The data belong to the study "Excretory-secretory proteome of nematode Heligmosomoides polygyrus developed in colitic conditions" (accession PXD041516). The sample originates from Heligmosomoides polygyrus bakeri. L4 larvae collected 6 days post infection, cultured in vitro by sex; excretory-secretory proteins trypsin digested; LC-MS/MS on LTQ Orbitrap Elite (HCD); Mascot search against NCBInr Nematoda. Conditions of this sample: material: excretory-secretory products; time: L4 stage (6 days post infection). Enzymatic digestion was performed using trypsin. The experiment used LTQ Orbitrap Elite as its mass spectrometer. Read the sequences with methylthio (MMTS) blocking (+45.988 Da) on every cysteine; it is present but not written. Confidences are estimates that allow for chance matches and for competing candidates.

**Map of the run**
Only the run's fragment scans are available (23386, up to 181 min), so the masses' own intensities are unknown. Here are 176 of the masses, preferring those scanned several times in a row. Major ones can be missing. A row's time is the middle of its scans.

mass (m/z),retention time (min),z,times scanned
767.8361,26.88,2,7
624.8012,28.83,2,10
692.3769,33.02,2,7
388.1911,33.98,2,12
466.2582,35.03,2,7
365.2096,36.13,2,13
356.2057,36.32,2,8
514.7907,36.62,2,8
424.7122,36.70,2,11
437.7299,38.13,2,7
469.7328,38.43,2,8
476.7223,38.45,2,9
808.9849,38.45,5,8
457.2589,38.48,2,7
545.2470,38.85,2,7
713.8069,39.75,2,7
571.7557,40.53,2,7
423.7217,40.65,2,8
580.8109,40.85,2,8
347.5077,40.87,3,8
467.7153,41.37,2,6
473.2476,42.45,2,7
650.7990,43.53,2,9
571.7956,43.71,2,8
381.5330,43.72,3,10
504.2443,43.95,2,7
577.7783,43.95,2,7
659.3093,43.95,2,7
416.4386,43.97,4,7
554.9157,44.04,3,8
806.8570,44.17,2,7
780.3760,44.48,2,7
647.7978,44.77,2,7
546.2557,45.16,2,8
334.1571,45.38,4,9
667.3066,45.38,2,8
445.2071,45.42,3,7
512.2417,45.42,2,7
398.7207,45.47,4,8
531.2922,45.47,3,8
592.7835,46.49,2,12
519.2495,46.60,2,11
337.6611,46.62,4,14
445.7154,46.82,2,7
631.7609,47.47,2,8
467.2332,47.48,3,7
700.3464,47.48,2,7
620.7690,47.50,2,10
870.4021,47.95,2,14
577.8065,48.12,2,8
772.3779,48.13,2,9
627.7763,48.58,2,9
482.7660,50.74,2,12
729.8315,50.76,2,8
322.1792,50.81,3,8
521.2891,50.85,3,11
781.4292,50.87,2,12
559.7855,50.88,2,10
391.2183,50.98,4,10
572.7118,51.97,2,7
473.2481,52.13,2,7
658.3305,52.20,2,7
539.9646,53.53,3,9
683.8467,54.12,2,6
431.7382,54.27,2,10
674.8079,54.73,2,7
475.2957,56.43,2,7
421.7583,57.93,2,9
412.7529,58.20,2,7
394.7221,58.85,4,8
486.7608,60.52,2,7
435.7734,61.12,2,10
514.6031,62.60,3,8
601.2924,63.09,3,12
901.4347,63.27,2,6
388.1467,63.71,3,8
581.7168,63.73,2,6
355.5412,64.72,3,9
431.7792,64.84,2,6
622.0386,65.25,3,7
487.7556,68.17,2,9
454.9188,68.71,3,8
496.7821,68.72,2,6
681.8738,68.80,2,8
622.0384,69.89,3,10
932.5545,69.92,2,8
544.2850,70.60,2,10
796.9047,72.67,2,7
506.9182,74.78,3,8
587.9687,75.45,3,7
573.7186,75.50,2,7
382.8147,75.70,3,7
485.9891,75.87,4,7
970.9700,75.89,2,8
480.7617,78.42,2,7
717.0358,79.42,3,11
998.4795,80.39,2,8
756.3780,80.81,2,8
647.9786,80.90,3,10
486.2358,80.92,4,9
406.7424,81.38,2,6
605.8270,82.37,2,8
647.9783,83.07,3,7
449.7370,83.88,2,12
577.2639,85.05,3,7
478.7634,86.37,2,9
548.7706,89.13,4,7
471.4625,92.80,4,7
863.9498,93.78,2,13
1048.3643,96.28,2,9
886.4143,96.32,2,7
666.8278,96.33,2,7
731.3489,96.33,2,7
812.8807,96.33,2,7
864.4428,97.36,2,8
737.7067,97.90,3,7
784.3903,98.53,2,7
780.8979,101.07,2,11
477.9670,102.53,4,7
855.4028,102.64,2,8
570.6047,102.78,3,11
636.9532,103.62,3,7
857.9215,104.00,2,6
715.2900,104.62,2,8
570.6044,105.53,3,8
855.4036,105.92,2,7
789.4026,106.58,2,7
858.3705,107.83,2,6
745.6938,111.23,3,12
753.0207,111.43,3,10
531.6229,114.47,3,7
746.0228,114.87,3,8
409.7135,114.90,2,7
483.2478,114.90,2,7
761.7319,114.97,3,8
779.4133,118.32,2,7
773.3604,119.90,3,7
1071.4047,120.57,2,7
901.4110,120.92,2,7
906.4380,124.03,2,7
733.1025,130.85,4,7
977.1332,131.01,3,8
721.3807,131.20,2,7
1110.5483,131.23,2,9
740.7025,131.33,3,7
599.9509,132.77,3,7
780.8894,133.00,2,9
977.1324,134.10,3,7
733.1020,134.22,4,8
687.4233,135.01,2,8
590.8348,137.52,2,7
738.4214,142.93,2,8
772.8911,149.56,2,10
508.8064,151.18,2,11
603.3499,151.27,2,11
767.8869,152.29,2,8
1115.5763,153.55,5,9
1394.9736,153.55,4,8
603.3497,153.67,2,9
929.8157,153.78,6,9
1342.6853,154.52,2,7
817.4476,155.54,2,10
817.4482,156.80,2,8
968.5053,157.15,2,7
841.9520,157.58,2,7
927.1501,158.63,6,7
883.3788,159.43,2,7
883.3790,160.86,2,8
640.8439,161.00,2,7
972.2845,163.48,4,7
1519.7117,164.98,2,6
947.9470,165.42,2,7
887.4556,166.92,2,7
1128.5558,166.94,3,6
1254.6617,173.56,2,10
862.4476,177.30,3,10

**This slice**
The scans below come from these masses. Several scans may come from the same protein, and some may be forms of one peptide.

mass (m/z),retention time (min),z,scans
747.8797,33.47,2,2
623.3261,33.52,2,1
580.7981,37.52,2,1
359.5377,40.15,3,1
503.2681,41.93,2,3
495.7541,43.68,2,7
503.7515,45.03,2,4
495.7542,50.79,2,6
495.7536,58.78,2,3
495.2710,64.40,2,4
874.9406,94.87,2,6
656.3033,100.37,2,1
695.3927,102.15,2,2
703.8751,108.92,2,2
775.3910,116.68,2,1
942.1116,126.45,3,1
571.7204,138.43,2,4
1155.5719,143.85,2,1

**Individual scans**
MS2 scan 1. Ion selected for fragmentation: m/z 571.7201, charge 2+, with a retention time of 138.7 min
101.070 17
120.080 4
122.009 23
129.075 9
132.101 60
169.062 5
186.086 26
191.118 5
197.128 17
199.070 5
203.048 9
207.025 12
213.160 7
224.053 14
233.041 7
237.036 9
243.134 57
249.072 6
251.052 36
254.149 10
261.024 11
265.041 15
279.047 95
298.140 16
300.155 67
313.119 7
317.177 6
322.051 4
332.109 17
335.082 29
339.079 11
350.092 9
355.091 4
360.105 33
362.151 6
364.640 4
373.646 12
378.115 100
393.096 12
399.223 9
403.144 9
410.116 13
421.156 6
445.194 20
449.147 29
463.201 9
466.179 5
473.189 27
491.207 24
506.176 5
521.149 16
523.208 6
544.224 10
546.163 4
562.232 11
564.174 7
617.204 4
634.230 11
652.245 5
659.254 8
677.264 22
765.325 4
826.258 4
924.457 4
Peptide call: ECVIADCGQL
Confidence in the match: almost certain, 99%
From: Peptidyl-prolyl cis-trans isomerase (A0A183FEJ2)
Fragment matches: b3 378.12, b2 279.05, y3-NH3 300.16, y1 132.10, y2-NH3 243.13, a2 251.05, b3-H2O 360.11, internal CGQ 335.08, y4-NH3 449.15, b4-H2O 473.19, internal GQ 186.09, b6 677.26, Q immonium 101.07, internal CG 207.03, b5 562.23, y6-H2O 634.23, b5-H2O 544.22, internal VIAD 399.22, b6-H2O 659.25, internal VI 213.16, y5-NH3 564.17, internal CV 249.07, y3 317.18, y6 652.25, y4 466.18, y7 765.33, internal DCG 322.05, b7 826.26

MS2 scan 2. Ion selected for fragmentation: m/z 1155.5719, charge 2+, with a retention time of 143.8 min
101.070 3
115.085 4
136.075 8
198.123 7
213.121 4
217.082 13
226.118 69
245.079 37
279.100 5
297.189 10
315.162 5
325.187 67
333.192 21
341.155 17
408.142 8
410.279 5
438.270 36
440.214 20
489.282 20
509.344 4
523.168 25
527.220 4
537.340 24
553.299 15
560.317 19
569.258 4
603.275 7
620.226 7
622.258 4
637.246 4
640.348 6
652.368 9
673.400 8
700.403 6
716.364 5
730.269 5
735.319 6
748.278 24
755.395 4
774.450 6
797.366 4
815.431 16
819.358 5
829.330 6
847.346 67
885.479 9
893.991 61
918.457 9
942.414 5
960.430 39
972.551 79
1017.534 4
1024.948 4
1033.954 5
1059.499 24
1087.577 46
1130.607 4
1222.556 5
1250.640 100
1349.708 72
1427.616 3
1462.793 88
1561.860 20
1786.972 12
Peptide call: DEYDPQVLVYDPTTLAGVWK with an M+1 precursor
Confidence in the match: almost certain, 99%
From: cystathionine beta-synthase (HPBE_LOCUS9388, A0A3P7YT43)
Fragment matches: y11 1250.64, y13 1462.79, y9 972.55, y12 1349.71, internal PQ 226.12, internal PQV 325.19, b7 847.35, y16^2+ 893.99, y10 1087.58, b8 960.43, b2 245.08, internal PQVL 438.27, b4 523.17, b9 1059.50, b6 748.28, internal PQVLV 537.34, y2 333.19, internal DPQV 440.21, y14 1561.86, y4 489.28, y5 560.32, a2 217.08, y16 1786.97, y16-NH3^2+ 885.48, y6 673.40, b3 408.14, Y immonium 136.08, internal PQ-CO 198.12, b5 620.23, internal PQVLVY 700.40, y7 774.45, b7-H2O 829.33, b10 1222.56, b6-H2O 730.27, b8-H2O 942.41, Q immonium 101.07

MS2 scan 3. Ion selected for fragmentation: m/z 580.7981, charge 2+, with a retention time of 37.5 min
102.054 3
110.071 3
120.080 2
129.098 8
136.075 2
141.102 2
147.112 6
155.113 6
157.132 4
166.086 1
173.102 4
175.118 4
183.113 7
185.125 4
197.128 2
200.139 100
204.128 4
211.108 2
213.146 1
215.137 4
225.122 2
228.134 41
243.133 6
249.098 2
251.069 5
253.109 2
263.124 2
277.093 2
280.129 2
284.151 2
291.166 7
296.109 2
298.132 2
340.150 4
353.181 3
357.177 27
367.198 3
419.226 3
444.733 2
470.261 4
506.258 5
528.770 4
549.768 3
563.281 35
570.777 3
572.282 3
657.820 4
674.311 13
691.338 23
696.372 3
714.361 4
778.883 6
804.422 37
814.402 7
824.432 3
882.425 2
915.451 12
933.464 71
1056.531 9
Peptide call: NIELQGSQSGK
Confidence in the match: almost certain, 99%
From: Peptidyl-prolyl cis-trans isomerase (A0A183FEJ2)
Fragment matches: a2 200.14, y9 933.46, b2 228.13, y8 804.42, y6 563.28, b3 357.18, y7 691.34, y7-NH3 674.31, y9-H2O 915.45, y3 291.17, y1 147.11, internal IE 243.13, y5 506.26, b3-NH3 340.15, internal IE-CO 215.14, b4 470.26, y4 419.23, E immonium 102.05, p-NH3^2+ 572.28, b2-NH3 211.11, internal IE-H2O 225.12

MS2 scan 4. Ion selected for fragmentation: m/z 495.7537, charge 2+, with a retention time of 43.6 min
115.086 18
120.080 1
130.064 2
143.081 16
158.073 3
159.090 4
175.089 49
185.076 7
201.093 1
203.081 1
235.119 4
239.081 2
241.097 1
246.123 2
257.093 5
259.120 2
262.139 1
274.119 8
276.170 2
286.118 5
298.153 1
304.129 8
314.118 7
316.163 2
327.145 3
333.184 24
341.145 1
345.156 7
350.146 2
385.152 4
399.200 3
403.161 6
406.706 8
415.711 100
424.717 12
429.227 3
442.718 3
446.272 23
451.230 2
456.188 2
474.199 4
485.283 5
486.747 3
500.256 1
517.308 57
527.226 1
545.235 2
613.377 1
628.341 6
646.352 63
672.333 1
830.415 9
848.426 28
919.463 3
Peptide call: MAAAEVRDK
Confidence in the match: less likely, 25%
From: Tubulin--tyrosine ligase-like protein 5 (HPBE_LOCUS8253, A0A3P8BSC2), if the peptide is right
Fragment matches: y5 646.35, y4 517.31, a2 175.09, b3 274.12, b2-H2O 185.08, b4 345.16, y5-H2O 628.34, b5 474.20, b4-H2O 327.15, p-H2O^2+ 486.75, a3 246.12, b5-H2O 456.19, y2 262.14, b2 203.08

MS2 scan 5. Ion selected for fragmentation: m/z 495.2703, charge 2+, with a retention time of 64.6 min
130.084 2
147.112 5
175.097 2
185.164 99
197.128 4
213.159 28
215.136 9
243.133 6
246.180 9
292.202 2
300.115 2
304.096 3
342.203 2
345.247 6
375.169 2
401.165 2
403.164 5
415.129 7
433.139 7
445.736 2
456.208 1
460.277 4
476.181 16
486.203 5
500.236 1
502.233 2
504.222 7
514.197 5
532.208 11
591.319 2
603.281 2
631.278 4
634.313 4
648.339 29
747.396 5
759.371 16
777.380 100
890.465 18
Peptide call: VIEGMDVVK
Confidence in the match: almost certain, 99%
From: Peptidyl-prolyl cis-trans isomerase (A0A183FEJ2)
Fragment matches: y7 777.38, a2 185.16, y6 648.34, b2 213.16, y8 890.47, y7-H2O 759.37, y2 246.18, internal EGMD 433.14, internal IE 243.13, y3 345.25, y1 147.11, internal GMDV 403.16, y4 460.28, internal GMD 304.10, y8^2+ 445.74, y5 591.32, y1-NH3 130.08, b3 342.20

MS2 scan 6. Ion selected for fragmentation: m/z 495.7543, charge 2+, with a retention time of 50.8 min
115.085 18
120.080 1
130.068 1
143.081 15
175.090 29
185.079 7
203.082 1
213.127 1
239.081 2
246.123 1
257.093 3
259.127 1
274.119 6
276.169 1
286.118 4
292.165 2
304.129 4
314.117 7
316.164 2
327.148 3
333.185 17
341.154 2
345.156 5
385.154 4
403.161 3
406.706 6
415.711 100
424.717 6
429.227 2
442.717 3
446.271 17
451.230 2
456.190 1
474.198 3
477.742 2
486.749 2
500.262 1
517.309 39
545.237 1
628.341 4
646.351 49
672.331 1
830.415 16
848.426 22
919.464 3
Peptide call: not identified

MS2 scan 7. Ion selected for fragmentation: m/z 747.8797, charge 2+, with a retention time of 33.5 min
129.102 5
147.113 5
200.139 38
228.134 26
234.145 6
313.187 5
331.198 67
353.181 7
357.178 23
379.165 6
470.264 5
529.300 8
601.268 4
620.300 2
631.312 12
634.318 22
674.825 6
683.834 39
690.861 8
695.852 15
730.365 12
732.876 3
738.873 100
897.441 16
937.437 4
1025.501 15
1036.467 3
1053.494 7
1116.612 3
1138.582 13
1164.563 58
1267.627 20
Peptide call: none found

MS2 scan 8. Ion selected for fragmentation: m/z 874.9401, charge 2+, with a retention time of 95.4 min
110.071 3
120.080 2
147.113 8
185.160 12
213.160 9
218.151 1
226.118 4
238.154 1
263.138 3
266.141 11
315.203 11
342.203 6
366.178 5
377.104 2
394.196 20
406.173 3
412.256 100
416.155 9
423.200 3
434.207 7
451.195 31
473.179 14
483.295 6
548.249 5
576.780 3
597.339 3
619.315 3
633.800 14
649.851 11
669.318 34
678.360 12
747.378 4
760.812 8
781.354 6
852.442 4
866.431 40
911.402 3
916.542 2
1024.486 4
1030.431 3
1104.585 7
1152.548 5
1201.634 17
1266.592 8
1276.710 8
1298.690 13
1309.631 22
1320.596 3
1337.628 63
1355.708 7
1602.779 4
Peptide call: not identified

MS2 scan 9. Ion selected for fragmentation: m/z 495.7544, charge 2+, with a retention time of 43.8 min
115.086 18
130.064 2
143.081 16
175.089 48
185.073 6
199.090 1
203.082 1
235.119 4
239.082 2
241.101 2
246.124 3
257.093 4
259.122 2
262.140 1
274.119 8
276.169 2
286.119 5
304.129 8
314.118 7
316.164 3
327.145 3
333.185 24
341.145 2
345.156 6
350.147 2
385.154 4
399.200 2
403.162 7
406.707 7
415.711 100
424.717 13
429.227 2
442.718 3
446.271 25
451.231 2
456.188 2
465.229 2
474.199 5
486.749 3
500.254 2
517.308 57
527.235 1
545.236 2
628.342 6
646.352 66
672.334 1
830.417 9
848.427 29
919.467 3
Peptide call: MAAAEVRDK
Confidence in the match: less likely, 35%
From: Tubulin--tyrosine ligase-like protein 5 (HPBE_LOCUS8253, A0A3P8BSC2), if the peptide is right
Fragment matches: y5 646.35, y4 517.31, a2 175.09, internal AA-CO 115.09, internal AA 143.08, b3 274.12, b2-H2O 185.07, b4 345.16, y5-H2O 628.34, b5 474.20, b4-H2O 327.15, p-H2O^2+ 486.75, a3 246.12, b5-H2O 456.19, y2 262.14, b2 203.08

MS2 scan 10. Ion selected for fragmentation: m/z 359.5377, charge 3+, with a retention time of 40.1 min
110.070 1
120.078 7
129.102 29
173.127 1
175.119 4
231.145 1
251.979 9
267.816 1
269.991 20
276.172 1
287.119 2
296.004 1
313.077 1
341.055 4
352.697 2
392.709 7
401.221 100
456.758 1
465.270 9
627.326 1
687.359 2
Peptide call: FKPFRPER
Confidence in the match: almost certain, 98%
From: cystathionine beta-synthase (HPBE_LOCUS9388, A0A3P7YT43)
Fragment matches: y3 401.22, y7^2+ 465.27, F immonium 120.08, y6-NH3^2+ 392.71, y1 175.12, y5^2+ 352.70, y5-NH3 687.36, b2 276.17, internal PFRPE 627.33, y6^3+ 267.82, y7-NH3^2+ 456.76

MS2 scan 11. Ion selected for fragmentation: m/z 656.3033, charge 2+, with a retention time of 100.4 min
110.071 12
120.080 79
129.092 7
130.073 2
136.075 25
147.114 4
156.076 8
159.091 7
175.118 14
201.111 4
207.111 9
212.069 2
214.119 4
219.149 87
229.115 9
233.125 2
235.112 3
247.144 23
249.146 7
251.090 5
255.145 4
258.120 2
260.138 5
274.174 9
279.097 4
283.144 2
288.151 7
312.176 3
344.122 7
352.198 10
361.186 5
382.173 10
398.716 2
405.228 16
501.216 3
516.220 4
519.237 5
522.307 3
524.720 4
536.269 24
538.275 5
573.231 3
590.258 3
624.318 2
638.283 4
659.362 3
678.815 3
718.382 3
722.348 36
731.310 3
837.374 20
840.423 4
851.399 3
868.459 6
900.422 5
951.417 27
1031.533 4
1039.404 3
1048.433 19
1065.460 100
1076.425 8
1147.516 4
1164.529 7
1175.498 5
Peptide call: FVNNDWMMVR
Confidence in the match: almost certain, 99%
From: cystathionine beta-synthase (HPBE_LOCUS9388, A0A3P7YT43)
Fragment matches: y8 1065.46, a2 219.15, F immonium 120.08, y5 722.35, y7 951.42, y4 536.27, b2 247.14, y6 837.37, y8-NH3 1048.43, y3 405.23, y1 175.12, y9 1164.53, W immonium 159.09, internal NND 344.12, b3 361.19, y4-NH3 519.24, y8-NH3^2+ 524.72, internal VN 214.12, b5-NH3 573.23, b5 590.26

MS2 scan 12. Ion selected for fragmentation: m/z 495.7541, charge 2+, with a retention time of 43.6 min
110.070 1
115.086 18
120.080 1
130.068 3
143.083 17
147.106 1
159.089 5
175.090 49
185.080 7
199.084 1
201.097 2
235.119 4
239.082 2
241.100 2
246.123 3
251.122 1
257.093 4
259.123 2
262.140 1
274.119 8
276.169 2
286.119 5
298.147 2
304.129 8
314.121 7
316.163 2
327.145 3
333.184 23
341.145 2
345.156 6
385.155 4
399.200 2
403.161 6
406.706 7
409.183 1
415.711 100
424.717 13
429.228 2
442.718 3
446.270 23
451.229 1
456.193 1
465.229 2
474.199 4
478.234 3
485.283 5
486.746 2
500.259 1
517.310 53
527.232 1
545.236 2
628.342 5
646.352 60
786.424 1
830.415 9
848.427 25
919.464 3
Peptide call: unidentified

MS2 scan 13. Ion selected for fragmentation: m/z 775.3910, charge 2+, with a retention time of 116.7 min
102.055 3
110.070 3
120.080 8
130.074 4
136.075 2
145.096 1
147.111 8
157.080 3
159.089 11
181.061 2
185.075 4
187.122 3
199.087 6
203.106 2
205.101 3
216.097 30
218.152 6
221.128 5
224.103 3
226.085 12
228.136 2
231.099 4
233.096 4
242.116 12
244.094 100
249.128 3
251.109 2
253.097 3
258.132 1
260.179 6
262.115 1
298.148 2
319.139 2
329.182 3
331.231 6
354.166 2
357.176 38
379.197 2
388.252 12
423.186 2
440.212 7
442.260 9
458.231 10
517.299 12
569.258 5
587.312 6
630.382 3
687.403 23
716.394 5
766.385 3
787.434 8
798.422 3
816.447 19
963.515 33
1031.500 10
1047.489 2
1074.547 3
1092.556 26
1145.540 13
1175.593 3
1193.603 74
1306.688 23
Peptide call: NEITEFEGIEGALK
Confidence in the match: almost certain, 99%
From: Beta-ureidopropionase (HPBE_LOCUS11466, A0A183FTP3)
Fragment matches: b2 244.09, y11 1193.60, b3 357.18, y9 963.52, a2 216.10, y10 1092.56, y12 1306.69, y7 687.40, y8 816.45, y5 517.30, b2-H2O 226.09, y4 388.25, y1 147.11, F immonium 120.08, b4-H2O 440.21, y3 331.23, b5-H2O 569.26, internal TE 231.10, p-H2O^2+ 766.39, y11-H2O 1175.59, y10-H2O 1074.55, a3 329.18, E immonium 102.06, y6 630.38

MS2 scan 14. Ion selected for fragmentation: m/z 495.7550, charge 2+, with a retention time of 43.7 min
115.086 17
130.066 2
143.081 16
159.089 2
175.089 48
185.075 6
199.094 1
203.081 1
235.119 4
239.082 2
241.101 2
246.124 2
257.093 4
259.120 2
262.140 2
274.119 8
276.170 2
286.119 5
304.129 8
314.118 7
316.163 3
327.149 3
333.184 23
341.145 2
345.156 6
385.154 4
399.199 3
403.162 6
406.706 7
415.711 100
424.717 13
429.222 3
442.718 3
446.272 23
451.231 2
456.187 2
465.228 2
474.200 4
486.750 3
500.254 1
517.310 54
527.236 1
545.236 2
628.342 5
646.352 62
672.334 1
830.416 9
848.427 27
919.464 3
Peptide call: MAAAEVRDK
Confidence in the match: less likely, 35%
From: Tubulin--tyrosine ligase-like protein 5 (HPBE_LOCUS8253, A0A3P8BSC2), if the peptide is right
Fragment matches: y5 646.35, y4 517.31, a2 175.09, b3 274.12, b2-H2O 185.08, b4 345.16, y5-H2O 628.34, b5 474.20, p-H2O^2+ 486.75, b4-H2O 327.15, a3 246.12, b5-H2O 456.19, y2 262.14, b2 203.08

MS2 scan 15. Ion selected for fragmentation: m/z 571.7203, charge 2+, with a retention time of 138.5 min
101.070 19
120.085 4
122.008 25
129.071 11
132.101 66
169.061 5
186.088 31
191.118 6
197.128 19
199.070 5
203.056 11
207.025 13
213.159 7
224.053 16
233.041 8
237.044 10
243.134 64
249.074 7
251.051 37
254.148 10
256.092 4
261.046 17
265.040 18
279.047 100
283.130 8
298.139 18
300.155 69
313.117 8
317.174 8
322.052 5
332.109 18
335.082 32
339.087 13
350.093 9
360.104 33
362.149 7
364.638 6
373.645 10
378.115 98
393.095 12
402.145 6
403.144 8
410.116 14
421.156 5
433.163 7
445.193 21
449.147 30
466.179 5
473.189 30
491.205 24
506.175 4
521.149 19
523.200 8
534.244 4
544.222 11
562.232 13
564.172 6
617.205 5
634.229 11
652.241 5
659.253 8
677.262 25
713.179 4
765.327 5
Same precursor as scan 1 and at about the same time. Recurring here: that scan's b2, b3, b5, b6, y1, y4, y6 and y7.
Peptide call: ECVIADCGQL
Confidence in the match: almost certain, 99%
From: Peptidyl-prolyl cis-trans isomerase (A0A183FEJ2)
Fragment matches: b2 279.05, b3 378.12, y3-NH3 300.16, y1 132.10, y2-NH3 243.13, a2 251.05, b3-H2O 360.10, internal CGQ 335.08, internal GQ 186.09, b4-H2O 473.19, y4-NH3 449.15, b6 677.26, Q immonium 101.07, internal CG 207.03, b5 562.23, y6-H2O 634.23, b5-H2O 544.22, b6-H2O 659.25, internal VI 213.16, internal CV 249.07, y5-NH3 564.17, internal DCG 322.05, y4 466.18, y7 765.33, y6 652.24, a5 534.24

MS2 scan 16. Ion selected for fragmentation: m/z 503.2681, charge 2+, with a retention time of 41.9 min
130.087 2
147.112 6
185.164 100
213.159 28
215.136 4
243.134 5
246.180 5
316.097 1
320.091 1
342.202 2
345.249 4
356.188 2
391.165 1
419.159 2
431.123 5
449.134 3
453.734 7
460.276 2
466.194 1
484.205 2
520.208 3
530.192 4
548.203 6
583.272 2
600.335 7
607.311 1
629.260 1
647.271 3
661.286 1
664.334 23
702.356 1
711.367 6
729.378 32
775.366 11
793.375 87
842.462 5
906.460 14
Compared with scan 5, the neutral mass is about 16.00 Da heavier. Recurring here: scan 5's b2, b3, y1, y2, y3 and y4. Moved by the same mass, divided by the ion's charge: that scan's y5 to 607.31, y6 to 664.33, y7 to 793.38, y8 to 906.46, y8^2+ to 453.73.
Peptide call: VIEGM(ox)DVVK
Confidence in the match: almost certain, 99%
From: Peptidyl-prolyl cis-trans isomerase (A0A183FEJ2)
Fragment matches: a2 185.16, y7 793.38, y7-CH4SO 729.38, b2 213.16, y6 664.33, y8 906.46, y7-H2O 775.37, y6-CH4SO 600.34, y8^2+ 453.73, y1 147.11, y8-CH4SO 842.46, y2 246.18, internal IE 243.13, y3 345.25, internal EGM(ox)D 449.13, y4 460.28, y1-NH3 130.09, b3 342.20, internal GM(ox)DV 419.16, y5 607.31, internal GM(ox)D 320.09, b6 661.29

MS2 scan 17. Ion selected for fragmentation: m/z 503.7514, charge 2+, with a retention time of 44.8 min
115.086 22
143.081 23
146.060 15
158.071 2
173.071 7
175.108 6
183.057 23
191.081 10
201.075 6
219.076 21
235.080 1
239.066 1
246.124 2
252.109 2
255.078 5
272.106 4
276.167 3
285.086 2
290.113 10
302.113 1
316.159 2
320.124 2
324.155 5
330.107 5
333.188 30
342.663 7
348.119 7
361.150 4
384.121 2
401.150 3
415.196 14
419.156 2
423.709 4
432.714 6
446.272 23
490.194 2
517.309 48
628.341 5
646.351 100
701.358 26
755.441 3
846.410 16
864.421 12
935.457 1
Peptide call: unknown

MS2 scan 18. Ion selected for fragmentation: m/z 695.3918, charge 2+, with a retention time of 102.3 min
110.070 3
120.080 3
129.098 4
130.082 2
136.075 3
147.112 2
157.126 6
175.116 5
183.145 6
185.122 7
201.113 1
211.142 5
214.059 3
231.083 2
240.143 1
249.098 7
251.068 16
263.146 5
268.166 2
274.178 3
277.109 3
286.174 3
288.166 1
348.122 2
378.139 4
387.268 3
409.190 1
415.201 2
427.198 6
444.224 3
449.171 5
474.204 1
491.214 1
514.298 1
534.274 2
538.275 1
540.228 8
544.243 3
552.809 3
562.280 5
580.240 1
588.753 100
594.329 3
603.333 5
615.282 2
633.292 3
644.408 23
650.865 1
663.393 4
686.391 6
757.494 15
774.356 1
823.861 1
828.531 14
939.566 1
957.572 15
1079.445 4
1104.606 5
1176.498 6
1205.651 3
Peptide call: ALTM(ox)EALGSIIVR
Confidence in the match: almost certain, 99%
From: cystathionine beta-synthase (HPBE_LOCUS9388, A0A3P7YT43)
Fragment matches: y6 644.41, y7 757.49, y9 957.57, y8 828.53, p-H2O^2+ 686.39, y11^2+ 603.33, y1 175.12, y10 1104.61, internal TM(ox)EA 449.17, p-CH4SO^2+ 663.39, b3 286.17, y10^2+ 552.81, y11 1205.65, b6 633.29, y3 387.27, y11-H2O^2+ 594.33, b5-H2O 544.24, internal M(ox)EA 348.12, b4-H2O 415.20, b6-H2O 615.28, b3-H2O 268.17, y12-H2O^2+ 650.87, internal LTM(ox)E 491.21, y9-H2O 939.57

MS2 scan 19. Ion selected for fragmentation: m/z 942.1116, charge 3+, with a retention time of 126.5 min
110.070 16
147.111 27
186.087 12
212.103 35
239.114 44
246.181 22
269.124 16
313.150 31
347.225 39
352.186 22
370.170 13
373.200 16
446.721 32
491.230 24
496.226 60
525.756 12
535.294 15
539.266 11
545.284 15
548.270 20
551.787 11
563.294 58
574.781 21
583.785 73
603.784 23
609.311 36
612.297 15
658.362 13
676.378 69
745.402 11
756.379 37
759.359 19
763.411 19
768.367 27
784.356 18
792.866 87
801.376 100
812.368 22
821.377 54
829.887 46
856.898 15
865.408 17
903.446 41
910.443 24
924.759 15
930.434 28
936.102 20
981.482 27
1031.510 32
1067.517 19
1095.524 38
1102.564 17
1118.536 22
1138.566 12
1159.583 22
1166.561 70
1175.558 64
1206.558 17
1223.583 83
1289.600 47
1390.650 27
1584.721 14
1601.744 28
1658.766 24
Peptide call: HTGPGILSM(ox)ANAGPNTNGSQFFLCTVK
Confidence in the match: almost certain, 99%
From: Peptidyl-prolyl cis-trans isomerase (A0A183FEJ2)
Fragment matches: y14^2+ 801.38, y14-NH3^2+ 792.87, b13 1223.58, b12^2+ 583.79, b12 1166.56, b7 676.38, y10 1175.56, y4 496.23, b6 563.29, y15-NH3^2+ 821.38, y11 1289.60, y15^2+ 829.89, b2 239.11, y7 903.45, y3 347.23, b11 1095.52, y6 756.38, y5 609.31, internal PN 212.10, b9-H2O^2+ 446.72, y8 1031.51, internal PNT 313.15, y14 1601.74, b10 981.48, y1 147.11, y12 1390.65, b16^2+ 768.37, b9 910.44, y15 1658.77, b13-NH3^2+ 603.78, b13-CH4SO 1159.58, y9 1118.54, y2 246.18, b12-H2O^2+ 574.78, p-H2O^3+ 936.10, b11^2+ 548.27, b8 763.41, b16-H2O^2+ 759.36, b12-CH4SO 1102.56, y16^2+ 865.41, b13-NH3 1206.56, internal GPN 269.12, b8-H2O^2+ 373.20, H immonium 110.07, y16-NH3^2+ 856.90, b13^2+ 612.30, b6-H2O 545.28, a6 535.29, y14-NH3 1584.72, internal GPNT 370.17, b7-H2O 658.36, a12 1138.57, internal AN 186.09, b11-H2O^2+ 539.27, b8-H2O 745.40

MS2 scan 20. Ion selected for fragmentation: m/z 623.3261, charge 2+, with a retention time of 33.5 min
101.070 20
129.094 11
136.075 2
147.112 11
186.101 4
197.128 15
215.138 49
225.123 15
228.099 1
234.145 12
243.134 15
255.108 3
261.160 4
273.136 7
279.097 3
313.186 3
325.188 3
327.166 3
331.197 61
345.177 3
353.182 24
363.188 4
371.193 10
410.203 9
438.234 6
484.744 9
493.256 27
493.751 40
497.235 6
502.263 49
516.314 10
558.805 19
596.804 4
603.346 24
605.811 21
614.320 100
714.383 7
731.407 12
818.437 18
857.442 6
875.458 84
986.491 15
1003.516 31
Peptide call: ELQGSQSGKPSK
Confidence in the match: almost certain, 99%
From: Peptidyl-prolyl cis-trans isomerase (A0A183FEJ2)
Fragment matches: p-H2O^2+ 614.32, y9 875.46, y3 331.20, y10^2+ 502.26, a2 215.14, y10-NH3^2+ 493.75, y10 1003.52, y10-H2O^2+ 493.26, b3-H2O 353.18, y6 603.35, Q immonium 101.07, y11^2+ 558.81, y8 818.44, b2 243.13, b2-H2O 225.12, y10-NH3 986.49, y7 731.41, y2 234.15, y1 147.11, y5 516.31, b3 371.19, b4-H2O 410.20, y7-NH3 714.38, y9-H2O 857.44, y9^2+ 438.23, b5-H2O 497.24, y3-H2O 313.19

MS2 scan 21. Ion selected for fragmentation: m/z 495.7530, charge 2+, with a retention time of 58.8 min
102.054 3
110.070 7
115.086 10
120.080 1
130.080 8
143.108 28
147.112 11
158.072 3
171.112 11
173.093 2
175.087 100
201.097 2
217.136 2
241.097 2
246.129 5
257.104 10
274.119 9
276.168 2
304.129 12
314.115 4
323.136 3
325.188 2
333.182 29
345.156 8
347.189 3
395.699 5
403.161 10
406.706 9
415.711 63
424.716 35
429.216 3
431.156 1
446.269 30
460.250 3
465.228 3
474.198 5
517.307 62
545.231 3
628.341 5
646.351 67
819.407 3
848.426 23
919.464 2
Peptide call: not identified

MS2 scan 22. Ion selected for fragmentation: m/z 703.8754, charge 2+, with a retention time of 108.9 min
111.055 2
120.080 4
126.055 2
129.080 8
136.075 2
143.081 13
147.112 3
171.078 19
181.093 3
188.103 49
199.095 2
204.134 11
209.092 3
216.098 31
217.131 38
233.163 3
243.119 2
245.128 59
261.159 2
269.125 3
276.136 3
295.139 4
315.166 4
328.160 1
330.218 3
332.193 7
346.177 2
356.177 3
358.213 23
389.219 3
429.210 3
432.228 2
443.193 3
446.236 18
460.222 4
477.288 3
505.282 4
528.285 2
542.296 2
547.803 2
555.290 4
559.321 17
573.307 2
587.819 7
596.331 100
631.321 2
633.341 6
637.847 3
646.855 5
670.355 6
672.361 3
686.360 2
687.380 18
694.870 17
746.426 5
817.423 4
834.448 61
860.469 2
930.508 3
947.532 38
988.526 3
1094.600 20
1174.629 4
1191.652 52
Peptide call: NTPFIFQLNQGK
Confidence in the match: almost certain, 99%
From: peptidylprolyl isomerase (HPBE_LOCUS598, A0A183F358)
Fragment matches: y10^2+ 596.33, y7 834.45, internal PF 245.13, y10 1191.65, a2 188.10, y8 947.53, b2 216.10, internal PFI 358.21, y9 1094.60, y4 446.24, y6 687.38, p-H2O^2+ 694.87, y5 559.32, y2 204.13, y3 332.19, y10-NH3^2+ 587.82, internal PFIFQ 633.34, y6-NH3 670.36, internal PFIFQL 746.43, y11^2+ 646.86, y10-NH3 1174.63, b5-H2O 555.29, b4 460.22, y7-NH3 817.42, internal PFIF 505.28, b3-H2O 295.14, F immonium 120.08, y3-NH3 315.17, y4-NH3 429.21, y1 147.11, b4-NH3 443.19, internal IFQ 389.22, y8-NH3 930.51, y11-H2O^2+ 637.85, internal FQ 276.14, internal FI 261.16, b5 573.31, y5-NH3 542.30, a4 432.23, internal TPF 346.18, y9^2+ 547.80

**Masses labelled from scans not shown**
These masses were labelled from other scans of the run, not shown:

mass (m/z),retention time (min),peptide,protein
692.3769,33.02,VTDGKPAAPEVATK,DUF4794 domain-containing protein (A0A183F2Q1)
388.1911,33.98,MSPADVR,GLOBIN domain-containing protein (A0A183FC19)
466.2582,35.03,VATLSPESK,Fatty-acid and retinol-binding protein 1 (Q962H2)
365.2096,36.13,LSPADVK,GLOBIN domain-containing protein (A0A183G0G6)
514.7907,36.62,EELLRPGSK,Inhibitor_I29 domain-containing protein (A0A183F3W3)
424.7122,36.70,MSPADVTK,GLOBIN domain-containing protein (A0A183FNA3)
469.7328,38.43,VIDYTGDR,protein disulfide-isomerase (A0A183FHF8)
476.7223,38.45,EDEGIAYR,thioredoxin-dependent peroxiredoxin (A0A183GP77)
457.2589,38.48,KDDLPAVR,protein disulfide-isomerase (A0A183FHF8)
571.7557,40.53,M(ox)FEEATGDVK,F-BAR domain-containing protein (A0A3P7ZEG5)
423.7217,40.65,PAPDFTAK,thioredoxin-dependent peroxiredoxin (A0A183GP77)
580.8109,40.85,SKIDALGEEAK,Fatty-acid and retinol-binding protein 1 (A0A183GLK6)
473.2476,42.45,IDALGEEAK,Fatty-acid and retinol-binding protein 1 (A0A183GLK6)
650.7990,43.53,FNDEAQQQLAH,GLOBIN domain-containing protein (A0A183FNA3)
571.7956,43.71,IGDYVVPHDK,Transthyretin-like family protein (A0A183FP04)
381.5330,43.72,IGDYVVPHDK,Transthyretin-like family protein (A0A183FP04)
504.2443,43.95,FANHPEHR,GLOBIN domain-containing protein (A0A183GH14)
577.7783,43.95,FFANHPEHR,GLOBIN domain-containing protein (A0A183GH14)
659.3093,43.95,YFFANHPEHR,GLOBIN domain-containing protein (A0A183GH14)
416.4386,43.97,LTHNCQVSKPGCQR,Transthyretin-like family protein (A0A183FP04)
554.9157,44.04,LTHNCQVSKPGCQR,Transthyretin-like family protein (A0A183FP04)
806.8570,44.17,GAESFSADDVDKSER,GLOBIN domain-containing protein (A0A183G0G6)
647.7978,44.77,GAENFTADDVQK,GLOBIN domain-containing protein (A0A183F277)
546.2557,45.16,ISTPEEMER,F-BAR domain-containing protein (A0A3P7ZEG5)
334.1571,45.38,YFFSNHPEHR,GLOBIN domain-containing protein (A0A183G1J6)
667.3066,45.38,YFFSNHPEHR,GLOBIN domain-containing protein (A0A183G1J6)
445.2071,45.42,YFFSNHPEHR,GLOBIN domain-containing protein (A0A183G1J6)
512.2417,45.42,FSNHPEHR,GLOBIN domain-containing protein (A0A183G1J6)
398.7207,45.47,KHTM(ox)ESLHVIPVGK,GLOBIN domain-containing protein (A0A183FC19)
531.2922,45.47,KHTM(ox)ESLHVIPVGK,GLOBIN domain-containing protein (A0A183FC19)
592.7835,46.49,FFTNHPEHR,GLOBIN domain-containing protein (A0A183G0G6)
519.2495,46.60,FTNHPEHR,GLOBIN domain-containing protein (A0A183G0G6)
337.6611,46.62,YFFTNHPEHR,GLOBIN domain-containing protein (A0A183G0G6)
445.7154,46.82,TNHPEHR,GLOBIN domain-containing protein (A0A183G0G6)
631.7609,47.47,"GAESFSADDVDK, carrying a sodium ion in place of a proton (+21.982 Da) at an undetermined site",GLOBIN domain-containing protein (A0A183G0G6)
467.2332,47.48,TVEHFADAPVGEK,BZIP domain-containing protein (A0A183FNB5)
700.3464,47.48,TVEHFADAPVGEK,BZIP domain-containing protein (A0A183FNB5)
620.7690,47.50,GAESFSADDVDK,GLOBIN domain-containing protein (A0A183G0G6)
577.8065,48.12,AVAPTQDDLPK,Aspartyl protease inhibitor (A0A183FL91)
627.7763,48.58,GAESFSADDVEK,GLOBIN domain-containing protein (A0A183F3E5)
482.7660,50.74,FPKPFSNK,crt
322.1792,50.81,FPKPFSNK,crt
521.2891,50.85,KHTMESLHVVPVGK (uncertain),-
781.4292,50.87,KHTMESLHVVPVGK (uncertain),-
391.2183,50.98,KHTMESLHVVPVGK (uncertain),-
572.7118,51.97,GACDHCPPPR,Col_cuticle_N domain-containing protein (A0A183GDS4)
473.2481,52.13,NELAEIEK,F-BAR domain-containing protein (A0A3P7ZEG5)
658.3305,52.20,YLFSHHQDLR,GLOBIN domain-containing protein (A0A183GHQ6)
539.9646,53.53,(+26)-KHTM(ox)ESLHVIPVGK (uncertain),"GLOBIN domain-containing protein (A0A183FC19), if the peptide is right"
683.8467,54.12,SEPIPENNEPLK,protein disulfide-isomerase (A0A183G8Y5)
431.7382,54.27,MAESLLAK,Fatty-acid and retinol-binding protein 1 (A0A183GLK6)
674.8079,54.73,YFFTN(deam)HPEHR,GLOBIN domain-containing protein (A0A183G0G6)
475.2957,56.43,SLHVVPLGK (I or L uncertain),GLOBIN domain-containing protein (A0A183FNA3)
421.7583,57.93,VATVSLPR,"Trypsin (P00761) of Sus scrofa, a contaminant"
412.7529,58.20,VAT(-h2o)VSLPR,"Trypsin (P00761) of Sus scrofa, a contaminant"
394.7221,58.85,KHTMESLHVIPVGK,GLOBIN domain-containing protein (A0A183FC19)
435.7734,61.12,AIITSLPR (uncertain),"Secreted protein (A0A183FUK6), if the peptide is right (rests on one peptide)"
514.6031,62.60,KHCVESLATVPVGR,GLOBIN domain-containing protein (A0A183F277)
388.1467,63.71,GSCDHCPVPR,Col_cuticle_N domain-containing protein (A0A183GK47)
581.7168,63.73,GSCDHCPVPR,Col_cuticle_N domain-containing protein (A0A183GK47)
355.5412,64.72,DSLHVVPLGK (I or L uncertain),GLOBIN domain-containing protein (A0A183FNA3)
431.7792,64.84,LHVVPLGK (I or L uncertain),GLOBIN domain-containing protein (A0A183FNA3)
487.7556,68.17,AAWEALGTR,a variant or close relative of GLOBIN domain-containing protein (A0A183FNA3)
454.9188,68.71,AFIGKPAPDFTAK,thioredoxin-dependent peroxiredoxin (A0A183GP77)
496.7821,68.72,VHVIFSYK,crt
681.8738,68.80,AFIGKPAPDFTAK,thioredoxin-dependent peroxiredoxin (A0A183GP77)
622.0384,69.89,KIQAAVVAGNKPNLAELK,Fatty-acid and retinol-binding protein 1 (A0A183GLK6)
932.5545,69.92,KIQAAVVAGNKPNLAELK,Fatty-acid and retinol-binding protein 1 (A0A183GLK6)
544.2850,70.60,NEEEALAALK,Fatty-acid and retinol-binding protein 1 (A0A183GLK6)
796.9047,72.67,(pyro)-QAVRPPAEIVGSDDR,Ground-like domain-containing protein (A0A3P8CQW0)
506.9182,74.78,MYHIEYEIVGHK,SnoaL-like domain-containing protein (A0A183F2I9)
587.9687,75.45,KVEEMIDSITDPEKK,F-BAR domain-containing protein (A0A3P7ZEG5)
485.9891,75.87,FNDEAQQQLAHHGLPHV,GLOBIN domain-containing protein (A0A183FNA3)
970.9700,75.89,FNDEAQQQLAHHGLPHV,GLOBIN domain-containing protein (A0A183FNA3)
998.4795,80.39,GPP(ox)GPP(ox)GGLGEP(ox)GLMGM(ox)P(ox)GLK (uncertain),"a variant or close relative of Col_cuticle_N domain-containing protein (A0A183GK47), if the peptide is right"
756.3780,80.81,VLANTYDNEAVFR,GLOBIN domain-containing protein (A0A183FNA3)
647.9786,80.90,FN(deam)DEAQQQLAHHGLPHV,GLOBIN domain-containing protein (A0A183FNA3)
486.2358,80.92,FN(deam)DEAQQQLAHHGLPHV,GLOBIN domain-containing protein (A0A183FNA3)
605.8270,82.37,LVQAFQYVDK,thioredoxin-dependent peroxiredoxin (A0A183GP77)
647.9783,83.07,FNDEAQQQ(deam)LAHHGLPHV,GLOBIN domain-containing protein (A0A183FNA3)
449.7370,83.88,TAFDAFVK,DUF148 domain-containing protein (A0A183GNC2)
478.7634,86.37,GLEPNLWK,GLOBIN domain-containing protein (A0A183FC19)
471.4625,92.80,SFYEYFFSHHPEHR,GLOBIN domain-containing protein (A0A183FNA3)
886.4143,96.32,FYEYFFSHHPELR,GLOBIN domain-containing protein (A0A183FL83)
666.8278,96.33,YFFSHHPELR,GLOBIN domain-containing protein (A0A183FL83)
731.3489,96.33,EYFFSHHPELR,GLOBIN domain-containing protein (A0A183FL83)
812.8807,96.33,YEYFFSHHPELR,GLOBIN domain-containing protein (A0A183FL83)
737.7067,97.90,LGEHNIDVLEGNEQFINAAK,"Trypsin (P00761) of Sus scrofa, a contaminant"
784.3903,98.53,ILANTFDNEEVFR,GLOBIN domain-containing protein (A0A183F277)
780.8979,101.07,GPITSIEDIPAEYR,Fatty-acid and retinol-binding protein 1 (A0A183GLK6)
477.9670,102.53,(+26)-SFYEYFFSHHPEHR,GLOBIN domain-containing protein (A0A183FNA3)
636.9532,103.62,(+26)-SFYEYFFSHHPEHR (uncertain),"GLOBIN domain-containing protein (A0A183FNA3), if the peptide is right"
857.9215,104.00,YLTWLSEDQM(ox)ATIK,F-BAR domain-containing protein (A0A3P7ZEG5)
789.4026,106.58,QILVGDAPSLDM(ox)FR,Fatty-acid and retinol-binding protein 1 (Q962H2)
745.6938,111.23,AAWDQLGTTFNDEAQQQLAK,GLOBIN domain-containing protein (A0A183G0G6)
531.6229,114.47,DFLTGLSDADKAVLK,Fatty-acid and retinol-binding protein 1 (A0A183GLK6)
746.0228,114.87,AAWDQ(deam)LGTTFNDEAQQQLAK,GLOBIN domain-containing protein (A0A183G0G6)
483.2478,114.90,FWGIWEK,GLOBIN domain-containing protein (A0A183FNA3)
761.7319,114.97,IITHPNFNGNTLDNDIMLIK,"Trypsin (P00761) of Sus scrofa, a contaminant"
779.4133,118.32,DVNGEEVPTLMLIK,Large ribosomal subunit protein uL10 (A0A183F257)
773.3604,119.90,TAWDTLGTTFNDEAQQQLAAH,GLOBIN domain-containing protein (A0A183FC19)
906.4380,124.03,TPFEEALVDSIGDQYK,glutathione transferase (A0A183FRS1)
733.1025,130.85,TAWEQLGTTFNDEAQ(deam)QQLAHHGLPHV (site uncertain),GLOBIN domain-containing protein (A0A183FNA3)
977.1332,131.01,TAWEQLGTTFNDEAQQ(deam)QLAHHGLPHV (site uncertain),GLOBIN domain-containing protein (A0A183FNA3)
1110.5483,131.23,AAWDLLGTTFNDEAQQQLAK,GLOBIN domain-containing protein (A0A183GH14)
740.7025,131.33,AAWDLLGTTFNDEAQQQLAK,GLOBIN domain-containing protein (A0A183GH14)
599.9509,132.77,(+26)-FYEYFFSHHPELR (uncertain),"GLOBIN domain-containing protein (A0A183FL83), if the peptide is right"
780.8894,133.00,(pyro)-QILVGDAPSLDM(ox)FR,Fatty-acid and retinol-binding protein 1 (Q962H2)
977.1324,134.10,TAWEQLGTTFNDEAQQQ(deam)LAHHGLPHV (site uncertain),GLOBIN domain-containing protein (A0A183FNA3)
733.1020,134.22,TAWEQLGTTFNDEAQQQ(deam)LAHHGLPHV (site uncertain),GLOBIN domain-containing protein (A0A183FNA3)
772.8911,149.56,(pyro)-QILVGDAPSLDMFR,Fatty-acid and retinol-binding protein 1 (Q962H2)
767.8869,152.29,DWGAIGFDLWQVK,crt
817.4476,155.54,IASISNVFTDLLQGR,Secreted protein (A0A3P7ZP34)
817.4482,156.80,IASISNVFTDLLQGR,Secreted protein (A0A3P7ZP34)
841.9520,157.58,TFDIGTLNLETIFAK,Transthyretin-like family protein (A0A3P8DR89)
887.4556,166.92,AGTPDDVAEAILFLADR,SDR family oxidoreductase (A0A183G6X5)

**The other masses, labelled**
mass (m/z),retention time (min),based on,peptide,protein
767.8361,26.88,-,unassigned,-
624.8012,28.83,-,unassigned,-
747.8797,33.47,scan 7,unassigned,-
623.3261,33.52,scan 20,ELQGSQSGKPSK,Peptidyl-prolyl cis-trans isomerase (A0A183FEJ2)
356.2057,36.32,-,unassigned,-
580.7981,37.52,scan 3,NIELQGSQSGK,Peptidyl-prolyl cis-trans isomerase (A0A183FEJ2)
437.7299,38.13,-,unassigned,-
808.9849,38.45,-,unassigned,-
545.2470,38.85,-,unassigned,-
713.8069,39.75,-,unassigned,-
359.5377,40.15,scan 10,FKPFRPER,cystathionine beta-synthase (A0A3P7YT43)
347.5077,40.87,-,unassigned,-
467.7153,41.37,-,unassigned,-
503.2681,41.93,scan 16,VIEGM(ox)DVVK,Peptidyl-prolyl cis-trans isomerase (A0A183FEJ2)
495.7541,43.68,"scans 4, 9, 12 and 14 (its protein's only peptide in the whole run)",MAAAEVRDK (only a guess),"Tubulin--tyrosine ligase-like protein 5 (A0A3P8BSC2), if the peptide is right (rests on one peptide)"
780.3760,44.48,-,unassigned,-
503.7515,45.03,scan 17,unassigned,-
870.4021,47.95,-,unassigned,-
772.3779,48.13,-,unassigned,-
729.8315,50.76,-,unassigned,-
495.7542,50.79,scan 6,unassigned,-
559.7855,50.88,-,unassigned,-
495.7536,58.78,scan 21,unassigned,-
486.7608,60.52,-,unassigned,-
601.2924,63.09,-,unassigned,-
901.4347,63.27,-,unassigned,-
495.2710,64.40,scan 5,VIEGMDVVK,Peptidyl-prolyl cis-trans isomerase (A0A183FEJ2)
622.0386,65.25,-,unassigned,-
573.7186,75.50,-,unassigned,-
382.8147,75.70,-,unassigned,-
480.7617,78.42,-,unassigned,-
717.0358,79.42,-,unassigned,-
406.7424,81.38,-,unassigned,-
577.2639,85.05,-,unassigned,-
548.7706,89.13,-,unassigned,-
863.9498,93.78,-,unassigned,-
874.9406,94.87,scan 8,unassigned,-
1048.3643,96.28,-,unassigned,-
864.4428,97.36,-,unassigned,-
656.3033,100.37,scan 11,FVNNDWMMVR,cystathionine beta-synthase (A0A3P7YT43)
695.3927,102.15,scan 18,ALTM(ox)EALGSIIVR,cystathionine beta-synthase (A0A3P7YT43)
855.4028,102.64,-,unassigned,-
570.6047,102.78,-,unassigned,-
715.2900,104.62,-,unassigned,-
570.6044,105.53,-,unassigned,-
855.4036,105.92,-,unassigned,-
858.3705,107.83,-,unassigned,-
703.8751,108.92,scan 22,NTPFIFQLNQGK,peptidylprolyl isomerase (A0A183F358)
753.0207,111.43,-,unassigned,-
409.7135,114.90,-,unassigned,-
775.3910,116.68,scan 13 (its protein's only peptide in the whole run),NEITEFEGIEGALK,Beta-ureidopropionase (A0A183FTP3) (rests on one peptide)
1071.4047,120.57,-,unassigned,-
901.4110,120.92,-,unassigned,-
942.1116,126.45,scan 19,HTGPGILSM(ox)ANAGPNTNGSQFFLCTVK,Peptidyl-prolyl cis-trans isomerase (A0A183FEJ2)
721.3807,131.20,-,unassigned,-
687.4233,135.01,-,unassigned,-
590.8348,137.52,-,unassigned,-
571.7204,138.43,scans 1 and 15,ECVIADCGQL,Peptidyl-prolyl cis-trans isomerase (A0A183FEJ2)
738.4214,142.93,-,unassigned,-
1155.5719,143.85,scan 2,DEYDPQVLVYDPTTLAGVWK with an M+1 precursor,cystathionine beta-synthase (A0A3P7YT43)
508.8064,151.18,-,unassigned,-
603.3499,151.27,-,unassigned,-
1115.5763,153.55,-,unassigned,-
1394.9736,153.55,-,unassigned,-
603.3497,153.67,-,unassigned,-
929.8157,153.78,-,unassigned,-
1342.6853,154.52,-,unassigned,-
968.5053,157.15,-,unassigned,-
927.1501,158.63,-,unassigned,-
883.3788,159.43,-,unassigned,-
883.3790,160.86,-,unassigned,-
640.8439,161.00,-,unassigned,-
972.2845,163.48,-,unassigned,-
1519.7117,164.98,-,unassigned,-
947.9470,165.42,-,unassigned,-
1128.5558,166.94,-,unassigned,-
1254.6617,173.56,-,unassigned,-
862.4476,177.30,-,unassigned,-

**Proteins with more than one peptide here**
- Scans 1, 3, 5, 15, 16, 19 and 20: 5 peptides of Peptidyl-prolyl cis-trans isomerase (A0A183FEJ2). These scans cover residues 130-156 and 170-202 of its 202 residues.
- Scans 2, 10, 11 and 18: 4 peptides of cystathionine beta-synthase (HPBE_LOCUS9388, A0A3P7YT43). These scans cover residues 70-89, 104-111, 216-228 and 420-429 of its 437 residues.